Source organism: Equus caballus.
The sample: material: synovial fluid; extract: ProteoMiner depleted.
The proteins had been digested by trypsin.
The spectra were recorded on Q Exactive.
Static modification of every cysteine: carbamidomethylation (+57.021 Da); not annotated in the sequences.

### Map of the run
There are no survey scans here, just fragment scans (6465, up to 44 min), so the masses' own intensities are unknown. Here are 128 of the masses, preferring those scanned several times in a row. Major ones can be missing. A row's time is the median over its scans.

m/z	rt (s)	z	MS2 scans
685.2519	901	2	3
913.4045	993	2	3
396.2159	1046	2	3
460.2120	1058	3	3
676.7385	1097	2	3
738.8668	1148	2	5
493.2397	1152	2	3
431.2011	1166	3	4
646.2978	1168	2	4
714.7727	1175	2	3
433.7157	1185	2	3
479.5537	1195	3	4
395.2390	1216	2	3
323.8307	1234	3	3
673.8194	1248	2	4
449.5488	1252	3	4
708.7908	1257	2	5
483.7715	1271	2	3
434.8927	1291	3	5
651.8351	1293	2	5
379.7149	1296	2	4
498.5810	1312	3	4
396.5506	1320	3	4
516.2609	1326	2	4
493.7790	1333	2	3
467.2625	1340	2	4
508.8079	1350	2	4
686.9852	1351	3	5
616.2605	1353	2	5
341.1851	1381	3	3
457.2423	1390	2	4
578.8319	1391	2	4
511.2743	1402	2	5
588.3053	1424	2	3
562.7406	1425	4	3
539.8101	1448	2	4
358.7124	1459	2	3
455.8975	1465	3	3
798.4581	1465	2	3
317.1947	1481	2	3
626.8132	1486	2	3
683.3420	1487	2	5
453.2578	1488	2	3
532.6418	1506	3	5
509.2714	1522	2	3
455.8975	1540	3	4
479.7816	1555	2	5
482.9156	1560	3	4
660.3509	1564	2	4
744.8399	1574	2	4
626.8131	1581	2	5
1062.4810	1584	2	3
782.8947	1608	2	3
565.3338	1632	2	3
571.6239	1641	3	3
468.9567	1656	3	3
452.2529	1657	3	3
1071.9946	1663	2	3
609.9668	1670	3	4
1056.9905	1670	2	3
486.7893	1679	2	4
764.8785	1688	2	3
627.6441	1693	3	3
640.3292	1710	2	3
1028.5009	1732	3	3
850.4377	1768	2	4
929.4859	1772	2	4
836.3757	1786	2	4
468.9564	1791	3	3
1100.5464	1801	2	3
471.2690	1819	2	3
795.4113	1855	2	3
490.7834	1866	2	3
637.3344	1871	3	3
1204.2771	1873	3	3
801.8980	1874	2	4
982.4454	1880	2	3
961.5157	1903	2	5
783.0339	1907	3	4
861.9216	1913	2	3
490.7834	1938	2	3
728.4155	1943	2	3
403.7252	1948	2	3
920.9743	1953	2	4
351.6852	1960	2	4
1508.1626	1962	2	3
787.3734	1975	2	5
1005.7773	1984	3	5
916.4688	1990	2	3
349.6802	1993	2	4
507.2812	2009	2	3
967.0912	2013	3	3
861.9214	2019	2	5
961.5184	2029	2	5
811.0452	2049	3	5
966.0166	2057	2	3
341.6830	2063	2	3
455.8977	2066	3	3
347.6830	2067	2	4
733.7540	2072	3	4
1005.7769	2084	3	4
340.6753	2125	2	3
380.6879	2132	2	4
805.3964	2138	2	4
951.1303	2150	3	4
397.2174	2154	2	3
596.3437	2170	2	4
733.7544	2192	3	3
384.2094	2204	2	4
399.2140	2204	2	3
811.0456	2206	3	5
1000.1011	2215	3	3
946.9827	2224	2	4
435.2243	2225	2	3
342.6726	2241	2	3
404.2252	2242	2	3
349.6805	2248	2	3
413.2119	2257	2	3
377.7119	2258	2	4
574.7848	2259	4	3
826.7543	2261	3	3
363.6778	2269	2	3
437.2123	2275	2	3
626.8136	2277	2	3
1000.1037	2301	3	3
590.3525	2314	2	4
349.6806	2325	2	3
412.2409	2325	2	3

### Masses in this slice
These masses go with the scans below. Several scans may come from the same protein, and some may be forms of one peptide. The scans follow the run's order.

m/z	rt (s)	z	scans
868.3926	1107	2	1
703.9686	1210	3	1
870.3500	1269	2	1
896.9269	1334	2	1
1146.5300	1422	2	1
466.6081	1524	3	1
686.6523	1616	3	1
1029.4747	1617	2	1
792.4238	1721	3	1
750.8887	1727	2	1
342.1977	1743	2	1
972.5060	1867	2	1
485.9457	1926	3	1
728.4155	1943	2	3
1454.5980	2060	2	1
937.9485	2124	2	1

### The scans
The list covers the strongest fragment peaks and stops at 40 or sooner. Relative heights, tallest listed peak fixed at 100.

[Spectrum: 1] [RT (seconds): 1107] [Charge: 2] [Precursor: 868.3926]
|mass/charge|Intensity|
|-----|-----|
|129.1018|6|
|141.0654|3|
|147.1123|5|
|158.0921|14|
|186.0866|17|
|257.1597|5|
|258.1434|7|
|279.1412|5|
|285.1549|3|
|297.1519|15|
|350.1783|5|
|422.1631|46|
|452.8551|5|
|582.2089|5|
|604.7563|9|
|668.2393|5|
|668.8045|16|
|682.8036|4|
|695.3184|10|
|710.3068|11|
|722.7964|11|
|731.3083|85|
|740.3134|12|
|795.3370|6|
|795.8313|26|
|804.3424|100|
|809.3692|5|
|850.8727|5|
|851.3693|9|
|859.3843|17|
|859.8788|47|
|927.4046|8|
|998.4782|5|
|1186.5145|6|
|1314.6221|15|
Assignment: NAVDNCPRVPNSDQK plus a sodium ion in place of a proton (+21.982 Da), site not determined
Conf.: 90%
Protein: Cartilage oligomeric matrix protein (COMP, F6U3D3)
Ion assignments:
147.1123	y1
710.3068	y6
809.3692	y7
668.8045	y11^2
186.0866	b2
285.1549	b3
927.4046	b8
731.3083	b13^2
795.3370	b14^2
129.1018	y1-H2O
258.1434	y2-NH3
722.7964	b13-NH3^2
158.0921	a2
257.1597	a3
859.3843	parent-H2O^2
859.8788	parent-NH3^2

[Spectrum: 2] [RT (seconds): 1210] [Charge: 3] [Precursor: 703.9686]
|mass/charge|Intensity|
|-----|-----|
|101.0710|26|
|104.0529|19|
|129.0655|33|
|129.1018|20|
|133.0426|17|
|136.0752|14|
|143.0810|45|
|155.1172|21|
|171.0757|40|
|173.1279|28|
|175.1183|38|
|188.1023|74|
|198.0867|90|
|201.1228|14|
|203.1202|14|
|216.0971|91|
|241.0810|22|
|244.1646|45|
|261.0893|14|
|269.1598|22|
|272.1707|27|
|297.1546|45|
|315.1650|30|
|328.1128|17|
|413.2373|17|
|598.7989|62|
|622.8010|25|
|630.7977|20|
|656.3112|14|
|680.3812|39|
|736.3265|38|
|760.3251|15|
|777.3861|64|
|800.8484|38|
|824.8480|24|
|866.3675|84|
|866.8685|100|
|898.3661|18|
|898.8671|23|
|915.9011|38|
Assignment: NTVM(ox)ECDACGMQPARTPR
Conf.: 90%
Protein: Cartilage oligomeric matrix protein (COMP, F6U3D3)
Ion assignments:
175.1183	y1
272.1707	y2
413.2373	y7^2
622.8010	y11^2
760.3251	y13^2
824.8480	y14^2
898.3661	y15^2
216.0971	b2
315.1650	b3
680.3812	y6-NH3
866.3675	y15-CH4SO^2
198.0867	b2-H2O
297.1546	b3-H2O
188.1023	a2
101.0710	imm Q
104.0529	imm M
133.0426	imm C(cam)
866.8685	y15-CH4SO^2 13C
898.8671	y15^2 13C

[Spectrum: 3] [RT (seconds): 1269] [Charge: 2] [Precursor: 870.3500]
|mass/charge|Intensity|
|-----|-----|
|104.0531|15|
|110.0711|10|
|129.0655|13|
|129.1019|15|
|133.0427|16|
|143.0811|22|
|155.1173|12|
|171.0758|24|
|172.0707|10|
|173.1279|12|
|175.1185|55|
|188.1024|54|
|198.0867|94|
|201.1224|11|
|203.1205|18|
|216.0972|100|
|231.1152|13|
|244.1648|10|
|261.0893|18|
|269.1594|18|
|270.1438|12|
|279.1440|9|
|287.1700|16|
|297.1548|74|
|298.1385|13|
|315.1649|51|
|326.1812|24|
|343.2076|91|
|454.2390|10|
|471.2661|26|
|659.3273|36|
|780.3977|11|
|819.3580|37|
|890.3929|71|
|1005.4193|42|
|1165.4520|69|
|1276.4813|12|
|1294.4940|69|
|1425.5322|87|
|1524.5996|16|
Compared with scan 2, the neutral mass is about 370.20 Da lighter. Shared peaks include that scan's b2, b3 and y1.
Assignment: NTVMECDACGMQPAR
Conf.: 99%
Protein: Cartilage oligomeric matrix protein (COMP, F6U3D3)
Ion assignments:
175.1185	y1
343.2076	y3
471.2661	y4
659.3273	y6
819.3580	y7
890.3929	y8
1005.4193	y9
1165.4520	y10
1294.4940	y11
1425.5322	y12
1524.5996	y13
216.0972	b2
315.1649	b3
326.1812	y3-NH3
454.2390	y4-NH3
1276.4813	y11-H2O
198.0867	b2-H2O
297.1548	b3-H2O
298.1385	b3-NH3
188.1024	a2
287.1700	a3
173.1279	TV-CO internal
201.1224	TV internal
203.1205	VM-CO internal
231.1152	VM internal
261.0893	ME internal
104.0531	imm M
133.0427	imm C(cam)

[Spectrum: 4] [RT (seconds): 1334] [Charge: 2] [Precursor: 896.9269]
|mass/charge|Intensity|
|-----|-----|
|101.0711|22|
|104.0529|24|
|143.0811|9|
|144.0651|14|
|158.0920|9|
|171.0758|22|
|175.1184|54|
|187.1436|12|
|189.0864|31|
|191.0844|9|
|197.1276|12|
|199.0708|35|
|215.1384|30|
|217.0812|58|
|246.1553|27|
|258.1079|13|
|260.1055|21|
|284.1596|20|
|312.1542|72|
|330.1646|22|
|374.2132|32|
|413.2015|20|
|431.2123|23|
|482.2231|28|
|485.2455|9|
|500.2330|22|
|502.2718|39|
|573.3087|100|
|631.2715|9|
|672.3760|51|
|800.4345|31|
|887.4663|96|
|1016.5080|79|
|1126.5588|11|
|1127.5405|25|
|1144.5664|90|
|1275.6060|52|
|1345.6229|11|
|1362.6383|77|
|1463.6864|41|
Assignment: DTLTSMQESQVAQQAR
Conf.: 99%
Protein: Apolipoprotein C-III (APOC3, P0DN28)
Ion assignments:
175.1184	y1
246.1553	y2
374.2132	y3
502.2718	y4
573.3087	y5
672.3760	y6
800.4345	y7
887.4663	y8
1016.5080	y9
1144.5664	y10
1275.6060	y11
1362.6383	y12
1463.6864	y13
217.0812	b2
330.1646	b3
431.2123	b4
158.0920	y1-NH3
485.2455	y4-NH3
1126.5588	y10-H2O
1127.5405	y10-NH3
1345.6229	y12-NH3
199.0708	b2-H2O
312.1542	b3-H2O
413.2015	b4-H2O
500.2330	b5-H2O
631.2715	b6-H2O
189.0864	a2
187.1436	TL-CO internal
197.1276	TL-H2O internal
215.1384	TL internal
258.1079	QE internal
260.1055	MQ internal
101.0711	imm Q
104.0529	imm M

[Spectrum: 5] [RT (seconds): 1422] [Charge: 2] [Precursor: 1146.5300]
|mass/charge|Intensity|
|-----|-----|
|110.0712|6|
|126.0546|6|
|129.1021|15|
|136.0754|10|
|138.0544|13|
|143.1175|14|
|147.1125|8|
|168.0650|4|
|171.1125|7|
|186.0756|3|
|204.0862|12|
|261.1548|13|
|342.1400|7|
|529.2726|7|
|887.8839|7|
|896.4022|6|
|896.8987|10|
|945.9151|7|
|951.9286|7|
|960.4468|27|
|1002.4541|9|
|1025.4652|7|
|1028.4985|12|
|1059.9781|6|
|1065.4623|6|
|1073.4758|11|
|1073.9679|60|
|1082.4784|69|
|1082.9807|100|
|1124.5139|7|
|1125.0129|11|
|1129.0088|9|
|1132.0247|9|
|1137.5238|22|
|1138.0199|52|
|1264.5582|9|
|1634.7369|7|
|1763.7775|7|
Assignment: unassigned

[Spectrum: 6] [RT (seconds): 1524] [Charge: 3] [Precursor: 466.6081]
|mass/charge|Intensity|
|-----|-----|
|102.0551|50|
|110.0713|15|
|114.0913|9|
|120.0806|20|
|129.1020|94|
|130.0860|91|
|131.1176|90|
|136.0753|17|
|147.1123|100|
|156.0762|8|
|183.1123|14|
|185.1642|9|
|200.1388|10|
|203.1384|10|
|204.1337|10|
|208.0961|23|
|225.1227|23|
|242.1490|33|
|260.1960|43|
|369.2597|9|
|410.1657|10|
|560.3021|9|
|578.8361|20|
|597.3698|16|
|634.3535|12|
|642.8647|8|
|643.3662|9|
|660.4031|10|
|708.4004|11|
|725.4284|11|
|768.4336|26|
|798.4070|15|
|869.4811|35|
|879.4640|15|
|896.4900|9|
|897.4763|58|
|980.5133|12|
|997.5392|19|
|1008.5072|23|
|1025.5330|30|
Assignment: LQVLRLDGNEIK
Conf.: 90%
Protein: Fibromodulin (FMOD, A2Q126)
Ion assignments:
147.1123	y1
260.1960	y2
560.3021	y5
578.8361	y10^2
642.8647	y11^2
242.1490	b2
129.1020	y1-H2O
130.0860	y1-NH3
634.3535	y11-NH3^2
225.1227	b2-NH3
369.2597	VLR internal
102.0551	imm E
643.3662	y11^2 13C

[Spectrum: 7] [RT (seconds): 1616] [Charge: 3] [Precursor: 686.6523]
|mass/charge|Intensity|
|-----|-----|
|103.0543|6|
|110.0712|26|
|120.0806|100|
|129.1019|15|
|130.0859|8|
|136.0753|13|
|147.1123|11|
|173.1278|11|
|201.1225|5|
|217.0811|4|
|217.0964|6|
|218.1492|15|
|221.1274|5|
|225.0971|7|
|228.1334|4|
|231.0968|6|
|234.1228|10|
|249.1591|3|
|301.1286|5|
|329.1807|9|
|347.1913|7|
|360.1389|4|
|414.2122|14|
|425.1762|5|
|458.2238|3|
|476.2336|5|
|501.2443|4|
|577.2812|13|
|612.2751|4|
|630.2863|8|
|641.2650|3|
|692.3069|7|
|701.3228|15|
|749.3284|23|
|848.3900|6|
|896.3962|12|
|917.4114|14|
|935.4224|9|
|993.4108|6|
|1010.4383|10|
Assignment: LYHSEAFSINFGDTEEAK
Conf.: 99%
Protein: Serpin family A member 1 (SERPINA1, A0A5F5PRE7)
Ion assignments:
147.1123	y1
218.1492	y2
347.1913	y3
476.2336	y4
577.2812	y5
692.3069	y6
749.3284	y7
896.3962	y8
1010.4383	y9
414.2122	b3
501.2443	b4
630.2863	b5
701.3228	b6
848.3900	b7
935.4224	b8
129.1019	y1-H2O
130.0859	y1-NH3
201.1225	y2-NH3
329.1807	y3-H2O
458.2238	y4-H2O
993.4108	y9-NH3
612.2751	b5-H2O
917.4114	b8-H2O
249.1591	a2
217.0811	SE internal
225.0971	HS internal
228.1334	IN internal
231.0968	TE internal
301.1286	YH internal
360.1389	TEE internal
425.1762	HSEA internal
110.0712	imm H
120.0806	imm F
136.0753	imm Y

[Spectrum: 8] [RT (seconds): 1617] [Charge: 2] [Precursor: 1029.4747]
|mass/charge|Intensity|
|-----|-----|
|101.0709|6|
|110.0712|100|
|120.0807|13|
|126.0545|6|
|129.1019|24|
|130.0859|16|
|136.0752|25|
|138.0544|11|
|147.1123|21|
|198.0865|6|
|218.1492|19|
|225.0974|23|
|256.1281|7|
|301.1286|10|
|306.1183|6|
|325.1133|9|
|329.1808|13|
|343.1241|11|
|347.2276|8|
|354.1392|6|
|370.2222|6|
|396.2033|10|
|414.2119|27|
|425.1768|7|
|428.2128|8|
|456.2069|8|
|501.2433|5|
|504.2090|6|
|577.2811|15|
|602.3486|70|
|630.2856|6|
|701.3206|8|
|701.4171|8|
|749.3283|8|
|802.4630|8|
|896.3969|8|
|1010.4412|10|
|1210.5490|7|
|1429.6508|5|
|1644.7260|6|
Same neutral mass as scan 7, in a different charge state and at about the same time. Shared peaks include that scan's b5, b6, y1, y2, y5, y7, y8 and y9.
Assignment: LYHSEAFSINFGDTEEAK
Conf.: 99%
Protein: Serpin family A member 1 (SERPINA1, A0A5F5PRE7)
Ion assignments:
147.1123	y1
218.1492	y2
577.2811	y5
749.3283	y7
896.3969	y8
1010.4412	y9
1210.5490	y11
1644.7260	y15
414.2119	b3
501.2433	b4
630.2856	b5
701.3206	b6
129.1019	y1-H2O
130.0859	y1-NH3
329.1808	y3-H2O
396.2033	b3-H2O
225.0974	HS internal
301.1286	YH internal
354.1392	HSE internal
425.1768	HSEA internal
110.0712	imm H
120.0807	imm F
136.0752	imm Y

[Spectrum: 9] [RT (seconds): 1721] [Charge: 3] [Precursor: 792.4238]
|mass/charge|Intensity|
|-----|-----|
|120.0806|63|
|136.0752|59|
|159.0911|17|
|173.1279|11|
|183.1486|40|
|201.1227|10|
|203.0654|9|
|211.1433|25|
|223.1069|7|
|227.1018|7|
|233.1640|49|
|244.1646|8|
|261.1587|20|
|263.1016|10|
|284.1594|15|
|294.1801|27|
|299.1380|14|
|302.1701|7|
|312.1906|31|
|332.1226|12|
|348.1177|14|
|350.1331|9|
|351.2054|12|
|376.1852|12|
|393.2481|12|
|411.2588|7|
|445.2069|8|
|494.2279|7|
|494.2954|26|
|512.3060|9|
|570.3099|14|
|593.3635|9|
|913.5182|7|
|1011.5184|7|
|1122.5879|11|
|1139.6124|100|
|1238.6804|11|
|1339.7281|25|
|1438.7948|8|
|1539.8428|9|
Assignment: LFDSYPITVTVPEVVSRNNPK
Conf.: 90%
Protein: Clusterin (CLU, Q29482)
Ion assignments:
244.1646	y2
913.5182	y8
1139.6124	y10
570.3099	y10^2
1238.6804	y11
1339.7281	y12
1438.7948	y13
1539.8428	y14
261.1587	b2
376.1852	b3
1122.5879	y10-NH3
445.2069	b4-H2O
233.1640	a2
173.1279	TV-CO internal
183.1486	PI-CO internal
201.1227	TV internal
203.0654	DS internal
211.1433	PI internal
227.1018	PE internal
263.1016	FD internal
284.1594	TVT-H2O internal
294.1801	PIT-H2O internal
302.1701	TVT internal
312.1906	PIT internal
332.1226	FDS-H2O internal
350.1331	FDS internal
411.2588	PITV internal
512.3060	PITVT internal
120.0806	imm F
136.0752	imm Y

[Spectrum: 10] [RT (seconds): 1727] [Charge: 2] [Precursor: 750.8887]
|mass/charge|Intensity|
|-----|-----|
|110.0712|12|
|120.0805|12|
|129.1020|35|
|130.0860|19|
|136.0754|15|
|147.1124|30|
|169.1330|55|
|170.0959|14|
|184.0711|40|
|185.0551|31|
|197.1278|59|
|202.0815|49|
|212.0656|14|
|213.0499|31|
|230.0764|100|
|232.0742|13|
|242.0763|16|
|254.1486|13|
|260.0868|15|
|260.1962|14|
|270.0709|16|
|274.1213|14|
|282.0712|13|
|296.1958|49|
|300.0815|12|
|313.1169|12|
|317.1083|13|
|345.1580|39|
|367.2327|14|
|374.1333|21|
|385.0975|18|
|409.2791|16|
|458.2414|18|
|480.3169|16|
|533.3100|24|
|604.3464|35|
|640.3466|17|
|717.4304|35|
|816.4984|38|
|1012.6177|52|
Assignment: NDSGDPVVIACLIK
Conf.: 99%
Protein: Ig-like domain-containing protein (H9GZV1)
Ion assignments:
147.1124	y1
260.1962	y2
533.3100	y4
604.3464	y5
717.4304	y6
816.4984	y7
1012.6177	y9
230.0764	b2
317.1083	b3
374.1333	b4
129.1020	y1-H2O
130.0860	y1-NH3
212.0656	b2-H2O
213.0499	b2-NH3
300.0815	b3-NH3
202.0815	a2
169.1330	PV-CO internal
197.1278	PV internal
232.0742	AC internal
242.0763	DSG-H2O internal
260.0868	DSG internal
274.1213	CL internal
296.1958	PVV internal
345.1580	IAC internal
409.2791	PVVI internal
458.2414	IACL internal
480.3169	PVVIA internal
640.3466	PVVIAC internal

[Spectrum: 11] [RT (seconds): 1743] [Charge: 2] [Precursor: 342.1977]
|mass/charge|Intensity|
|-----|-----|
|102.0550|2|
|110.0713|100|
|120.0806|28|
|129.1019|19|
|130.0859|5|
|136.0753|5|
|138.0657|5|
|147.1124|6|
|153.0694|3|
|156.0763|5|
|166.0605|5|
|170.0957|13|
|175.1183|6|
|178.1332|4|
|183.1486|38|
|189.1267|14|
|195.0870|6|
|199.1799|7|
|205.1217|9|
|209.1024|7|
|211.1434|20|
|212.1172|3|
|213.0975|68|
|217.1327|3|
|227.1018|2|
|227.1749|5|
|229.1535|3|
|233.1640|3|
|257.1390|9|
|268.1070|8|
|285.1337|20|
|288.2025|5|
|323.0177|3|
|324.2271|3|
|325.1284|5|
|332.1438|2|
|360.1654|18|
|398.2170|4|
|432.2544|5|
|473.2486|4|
Assignment: unknown

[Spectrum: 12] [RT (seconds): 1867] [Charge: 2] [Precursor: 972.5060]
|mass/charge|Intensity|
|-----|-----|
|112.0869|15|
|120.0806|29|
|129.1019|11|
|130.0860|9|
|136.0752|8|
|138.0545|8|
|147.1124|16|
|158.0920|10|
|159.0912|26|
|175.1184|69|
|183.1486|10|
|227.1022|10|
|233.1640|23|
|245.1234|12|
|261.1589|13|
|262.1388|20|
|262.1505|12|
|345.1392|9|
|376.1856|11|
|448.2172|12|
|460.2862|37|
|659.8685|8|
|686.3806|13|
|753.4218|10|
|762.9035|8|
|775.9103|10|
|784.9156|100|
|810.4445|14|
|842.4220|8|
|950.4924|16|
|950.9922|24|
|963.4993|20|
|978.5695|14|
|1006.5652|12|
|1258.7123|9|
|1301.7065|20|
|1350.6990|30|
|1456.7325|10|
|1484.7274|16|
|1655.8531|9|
Assignment: no peptide assigned

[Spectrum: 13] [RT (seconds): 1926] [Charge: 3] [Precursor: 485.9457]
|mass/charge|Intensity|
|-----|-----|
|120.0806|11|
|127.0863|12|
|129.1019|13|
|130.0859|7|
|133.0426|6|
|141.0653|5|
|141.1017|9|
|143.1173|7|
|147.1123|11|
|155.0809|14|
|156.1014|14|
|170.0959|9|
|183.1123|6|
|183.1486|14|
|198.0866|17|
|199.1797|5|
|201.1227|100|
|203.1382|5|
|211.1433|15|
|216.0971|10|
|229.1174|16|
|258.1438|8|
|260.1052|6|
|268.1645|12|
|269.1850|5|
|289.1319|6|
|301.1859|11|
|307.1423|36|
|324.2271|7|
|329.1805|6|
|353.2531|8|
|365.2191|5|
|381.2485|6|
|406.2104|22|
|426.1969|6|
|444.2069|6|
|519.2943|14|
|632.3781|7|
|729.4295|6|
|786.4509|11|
Assignment: DIASGLIGPLIVCK
Conf.: 99%
Protein: Ceruloplasmin (CP, F6PQ46)
Ion assignments:
147.1123	y1
307.1423	y2
406.2104	y3
519.2943	y4
632.3781	y5
729.4295	y6
365.2191	y6^2
786.4509	y7
229.1174	b2
444.2069	b5
129.1019	y1-H2O
130.0859	y1-NH3
289.1319	y2-H2O
426.1969	b5-H2O
201.1227	a2
127.0863	GP-CO internal
155.0809	GP internal
183.1486	PL-CO internal
198.0866	ASG-H2O internal
211.1433	PL internal
216.0971	ASG internal
258.1438	SGL internal
260.1052	VC internal
268.1645	IGP internal
324.2271	PLI internal
329.1805	IASG internal
381.2485	LIGP internal
133.0426	imm C(cam)

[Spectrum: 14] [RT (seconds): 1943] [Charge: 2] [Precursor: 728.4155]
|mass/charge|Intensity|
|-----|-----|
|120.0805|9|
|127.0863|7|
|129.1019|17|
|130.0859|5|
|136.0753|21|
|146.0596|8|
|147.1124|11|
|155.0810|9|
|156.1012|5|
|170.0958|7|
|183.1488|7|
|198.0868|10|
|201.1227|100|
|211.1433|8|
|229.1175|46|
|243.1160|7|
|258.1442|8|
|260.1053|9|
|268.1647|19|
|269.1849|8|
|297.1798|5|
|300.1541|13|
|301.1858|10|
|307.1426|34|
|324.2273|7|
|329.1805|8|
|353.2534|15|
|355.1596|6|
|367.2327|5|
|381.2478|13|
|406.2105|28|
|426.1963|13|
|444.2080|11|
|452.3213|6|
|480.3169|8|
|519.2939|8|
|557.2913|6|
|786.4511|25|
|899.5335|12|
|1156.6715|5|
The same neutral mass as scan 13, in a different charge state and at about the same time. The peaks in common include that scan's b2, b5, y1, y2, y3, y4 and y7.
Assignment: DIASGLIGPLIVCK
Conf.: 99%
Protein: Ceruloplasmin (CP, F6PQ46)
Ion assignments:
147.1124	y1
307.1426	y2
406.2105	y3
519.2939	y4
786.4511	y7
899.5335	y8
1156.6715	y11
229.1175	b2
300.1541	b3
444.2080	b5
557.2913	b6
129.1019	y1-H2O
130.0859	y1-NH3
426.1963	b5-H2O
201.1227	a2
127.0863	GP-CO internal
155.0810	GP internal
183.1488	PL-CO internal
211.1433	PL internal
258.1442	SGL internal
260.1053	VC internal
268.1647	IGP internal
324.2273	PLI internal
329.1805	IASG internal
381.2478	LIGP internal

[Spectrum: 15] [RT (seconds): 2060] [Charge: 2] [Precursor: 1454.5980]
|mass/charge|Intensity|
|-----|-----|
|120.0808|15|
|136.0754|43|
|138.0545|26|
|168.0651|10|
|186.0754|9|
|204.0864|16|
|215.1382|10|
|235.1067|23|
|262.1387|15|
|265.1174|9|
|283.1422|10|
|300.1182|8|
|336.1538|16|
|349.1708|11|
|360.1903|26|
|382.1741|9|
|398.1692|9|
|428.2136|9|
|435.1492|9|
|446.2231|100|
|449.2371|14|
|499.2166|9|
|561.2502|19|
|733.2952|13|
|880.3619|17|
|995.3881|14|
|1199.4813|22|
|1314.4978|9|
Assignment: LTYAYFMGGEAGDAFDGFDFGDDPSDK
Conf.: 90%
Protein: Fibrinogen gamma chain (FGG, F6W2Y1)
Ion assignments:
262.1387	y2
349.1708	y3
446.2231	y4
561.2502	y5
733.2952	y7
880.3619	y8
995.3881	y9
1199.4813	y11
1314.4978	y12
215.1382	b2
449.2371	b4
428.2136	y4-H2O
360.1903	b3-H2O
235.1067	YA internal
265.1174	TY internal
300.1182	DPS internal
336.1538	TYA internal
382.1741	AYF internal
398.1692	YAY internal
435.1492	DGFD internal
499.2166	TYAY internal
120.0808	imm F
136.0754	imm Y

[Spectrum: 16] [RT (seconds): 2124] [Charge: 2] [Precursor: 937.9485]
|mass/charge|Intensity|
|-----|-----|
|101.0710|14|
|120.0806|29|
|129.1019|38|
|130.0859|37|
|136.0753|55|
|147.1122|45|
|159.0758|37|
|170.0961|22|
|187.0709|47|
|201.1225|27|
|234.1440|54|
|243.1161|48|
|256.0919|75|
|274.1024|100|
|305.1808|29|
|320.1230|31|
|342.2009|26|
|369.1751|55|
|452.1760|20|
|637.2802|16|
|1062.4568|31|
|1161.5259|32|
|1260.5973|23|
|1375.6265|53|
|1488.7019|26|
Assignment: unknown

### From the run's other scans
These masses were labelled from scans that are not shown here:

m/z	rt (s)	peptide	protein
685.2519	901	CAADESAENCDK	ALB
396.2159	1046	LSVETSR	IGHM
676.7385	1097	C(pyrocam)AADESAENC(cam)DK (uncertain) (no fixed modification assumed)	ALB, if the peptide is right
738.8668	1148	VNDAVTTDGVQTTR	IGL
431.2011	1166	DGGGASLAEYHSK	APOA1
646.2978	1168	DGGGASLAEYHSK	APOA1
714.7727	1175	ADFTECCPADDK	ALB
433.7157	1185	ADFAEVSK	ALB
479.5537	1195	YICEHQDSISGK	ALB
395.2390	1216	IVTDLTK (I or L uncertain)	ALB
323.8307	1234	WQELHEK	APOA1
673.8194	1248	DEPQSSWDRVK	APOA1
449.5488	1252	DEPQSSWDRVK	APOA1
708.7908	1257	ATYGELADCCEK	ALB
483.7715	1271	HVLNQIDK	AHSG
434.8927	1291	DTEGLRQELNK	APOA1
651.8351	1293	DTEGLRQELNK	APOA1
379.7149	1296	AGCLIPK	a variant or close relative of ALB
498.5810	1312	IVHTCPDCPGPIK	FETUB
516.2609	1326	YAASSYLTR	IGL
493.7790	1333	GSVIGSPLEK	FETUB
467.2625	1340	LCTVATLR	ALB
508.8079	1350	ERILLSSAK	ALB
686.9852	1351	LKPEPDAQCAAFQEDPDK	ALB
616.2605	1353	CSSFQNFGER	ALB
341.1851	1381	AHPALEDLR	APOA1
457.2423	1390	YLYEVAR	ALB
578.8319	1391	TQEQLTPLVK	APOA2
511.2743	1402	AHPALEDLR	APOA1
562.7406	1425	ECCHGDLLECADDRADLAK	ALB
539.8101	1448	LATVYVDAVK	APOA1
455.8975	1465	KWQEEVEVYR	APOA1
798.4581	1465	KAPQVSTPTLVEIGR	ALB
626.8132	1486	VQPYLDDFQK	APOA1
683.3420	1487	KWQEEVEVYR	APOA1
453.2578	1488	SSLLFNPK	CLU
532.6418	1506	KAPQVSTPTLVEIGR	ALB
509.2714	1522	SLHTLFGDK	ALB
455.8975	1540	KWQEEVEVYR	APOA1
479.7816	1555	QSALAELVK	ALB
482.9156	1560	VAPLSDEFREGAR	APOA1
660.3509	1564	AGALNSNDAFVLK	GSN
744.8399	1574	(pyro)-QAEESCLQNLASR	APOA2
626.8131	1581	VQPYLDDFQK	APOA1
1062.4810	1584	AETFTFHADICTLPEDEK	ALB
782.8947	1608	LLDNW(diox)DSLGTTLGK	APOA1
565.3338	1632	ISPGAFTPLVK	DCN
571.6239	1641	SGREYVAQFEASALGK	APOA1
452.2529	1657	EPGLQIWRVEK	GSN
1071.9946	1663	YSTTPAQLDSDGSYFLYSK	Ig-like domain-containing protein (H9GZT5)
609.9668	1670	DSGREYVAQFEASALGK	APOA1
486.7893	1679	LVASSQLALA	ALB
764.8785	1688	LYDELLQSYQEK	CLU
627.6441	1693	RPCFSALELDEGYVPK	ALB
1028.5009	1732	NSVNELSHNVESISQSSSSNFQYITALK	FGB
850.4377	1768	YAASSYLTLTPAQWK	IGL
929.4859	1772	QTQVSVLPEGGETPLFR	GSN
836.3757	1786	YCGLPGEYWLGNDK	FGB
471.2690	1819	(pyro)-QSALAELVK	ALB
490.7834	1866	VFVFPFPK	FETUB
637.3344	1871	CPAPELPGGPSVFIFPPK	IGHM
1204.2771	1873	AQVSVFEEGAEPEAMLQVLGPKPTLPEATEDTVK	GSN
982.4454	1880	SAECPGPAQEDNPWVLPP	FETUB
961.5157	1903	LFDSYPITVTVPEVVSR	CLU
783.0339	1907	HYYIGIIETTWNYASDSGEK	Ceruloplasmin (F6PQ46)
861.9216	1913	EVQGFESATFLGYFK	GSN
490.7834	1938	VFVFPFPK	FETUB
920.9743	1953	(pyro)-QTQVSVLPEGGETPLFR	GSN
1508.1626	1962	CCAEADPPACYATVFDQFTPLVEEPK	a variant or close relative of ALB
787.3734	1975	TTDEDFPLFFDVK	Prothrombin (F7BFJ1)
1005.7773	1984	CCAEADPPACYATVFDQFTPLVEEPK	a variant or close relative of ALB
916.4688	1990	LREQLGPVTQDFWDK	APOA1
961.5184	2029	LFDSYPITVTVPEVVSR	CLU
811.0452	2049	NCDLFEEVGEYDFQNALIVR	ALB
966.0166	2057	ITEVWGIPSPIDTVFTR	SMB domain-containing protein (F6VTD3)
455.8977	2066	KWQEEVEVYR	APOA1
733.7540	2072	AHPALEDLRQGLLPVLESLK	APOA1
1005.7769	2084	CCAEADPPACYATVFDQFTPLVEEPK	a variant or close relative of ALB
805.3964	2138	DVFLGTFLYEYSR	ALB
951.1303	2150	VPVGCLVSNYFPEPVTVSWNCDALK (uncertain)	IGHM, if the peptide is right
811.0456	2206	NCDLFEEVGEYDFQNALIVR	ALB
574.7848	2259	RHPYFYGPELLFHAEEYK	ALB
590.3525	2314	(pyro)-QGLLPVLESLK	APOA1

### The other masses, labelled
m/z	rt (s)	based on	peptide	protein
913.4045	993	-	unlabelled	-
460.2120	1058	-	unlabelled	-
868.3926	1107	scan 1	NAVDNCPRVPNSDQK, carrying a sodium ion in place of a proton (+21.982 Da) at an undetermined site	COMP
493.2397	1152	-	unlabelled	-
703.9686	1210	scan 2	NTVM(ox)ECDACGMQPARTPR	COMP
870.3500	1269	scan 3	NTVMECDACGMQPAR	COMP
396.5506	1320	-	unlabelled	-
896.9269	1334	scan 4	DTLTSMQESQVAQQAR	APOC3
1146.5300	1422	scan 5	unlabelled	-
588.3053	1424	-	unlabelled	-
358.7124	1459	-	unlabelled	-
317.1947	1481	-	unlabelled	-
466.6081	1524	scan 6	LQVLRLDGNEIK	FMOD
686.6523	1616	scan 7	LYHSEAFSINFGDTEEAK	SERPINA1
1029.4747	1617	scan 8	LYHSEAFSINFGDTEEAK	SERPINA1
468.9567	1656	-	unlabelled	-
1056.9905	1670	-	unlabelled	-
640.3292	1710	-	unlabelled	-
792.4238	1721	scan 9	LFDSYPITVTVPEVVSRNNPK	CLU
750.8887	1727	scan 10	NDSGDPVVIACLIK	Ig-like domain-containing protein (H9GZV1)
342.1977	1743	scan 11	unlabelled	-
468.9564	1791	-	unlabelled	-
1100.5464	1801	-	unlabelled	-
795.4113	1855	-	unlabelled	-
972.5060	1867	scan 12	unlabelled	-
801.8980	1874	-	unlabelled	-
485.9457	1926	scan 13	DIASGLIGPLIVCK	Ceruloplasmin (F6PQ46)
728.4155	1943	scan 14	DIASGLIGPLIVCK	Ceruloplasmin (F6PQ46)
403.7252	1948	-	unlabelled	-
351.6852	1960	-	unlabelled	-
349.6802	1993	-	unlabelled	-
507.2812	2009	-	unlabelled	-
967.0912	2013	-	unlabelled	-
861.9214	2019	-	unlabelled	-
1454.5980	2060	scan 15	LTYAYFMGGEAGDAFDGFDFGDDPSDK	FGG
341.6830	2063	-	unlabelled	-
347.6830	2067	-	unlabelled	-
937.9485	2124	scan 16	unlabelled	-
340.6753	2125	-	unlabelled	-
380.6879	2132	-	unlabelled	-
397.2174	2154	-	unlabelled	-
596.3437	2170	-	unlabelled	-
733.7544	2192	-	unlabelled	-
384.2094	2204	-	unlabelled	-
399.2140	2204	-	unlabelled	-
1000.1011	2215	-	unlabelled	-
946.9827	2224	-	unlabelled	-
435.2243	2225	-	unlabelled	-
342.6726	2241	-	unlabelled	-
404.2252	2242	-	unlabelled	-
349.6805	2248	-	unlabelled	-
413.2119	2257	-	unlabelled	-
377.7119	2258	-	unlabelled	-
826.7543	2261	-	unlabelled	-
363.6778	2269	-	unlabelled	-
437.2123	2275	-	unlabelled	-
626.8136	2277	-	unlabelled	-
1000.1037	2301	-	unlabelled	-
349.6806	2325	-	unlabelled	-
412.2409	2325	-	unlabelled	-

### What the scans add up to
- Scans 1, 2 and 3: 3 peptides of Cartilage oligomeric matrix protein (COMP, F6U3D3). These scans cover residues 69-86 and 386-400 of its 761 residues.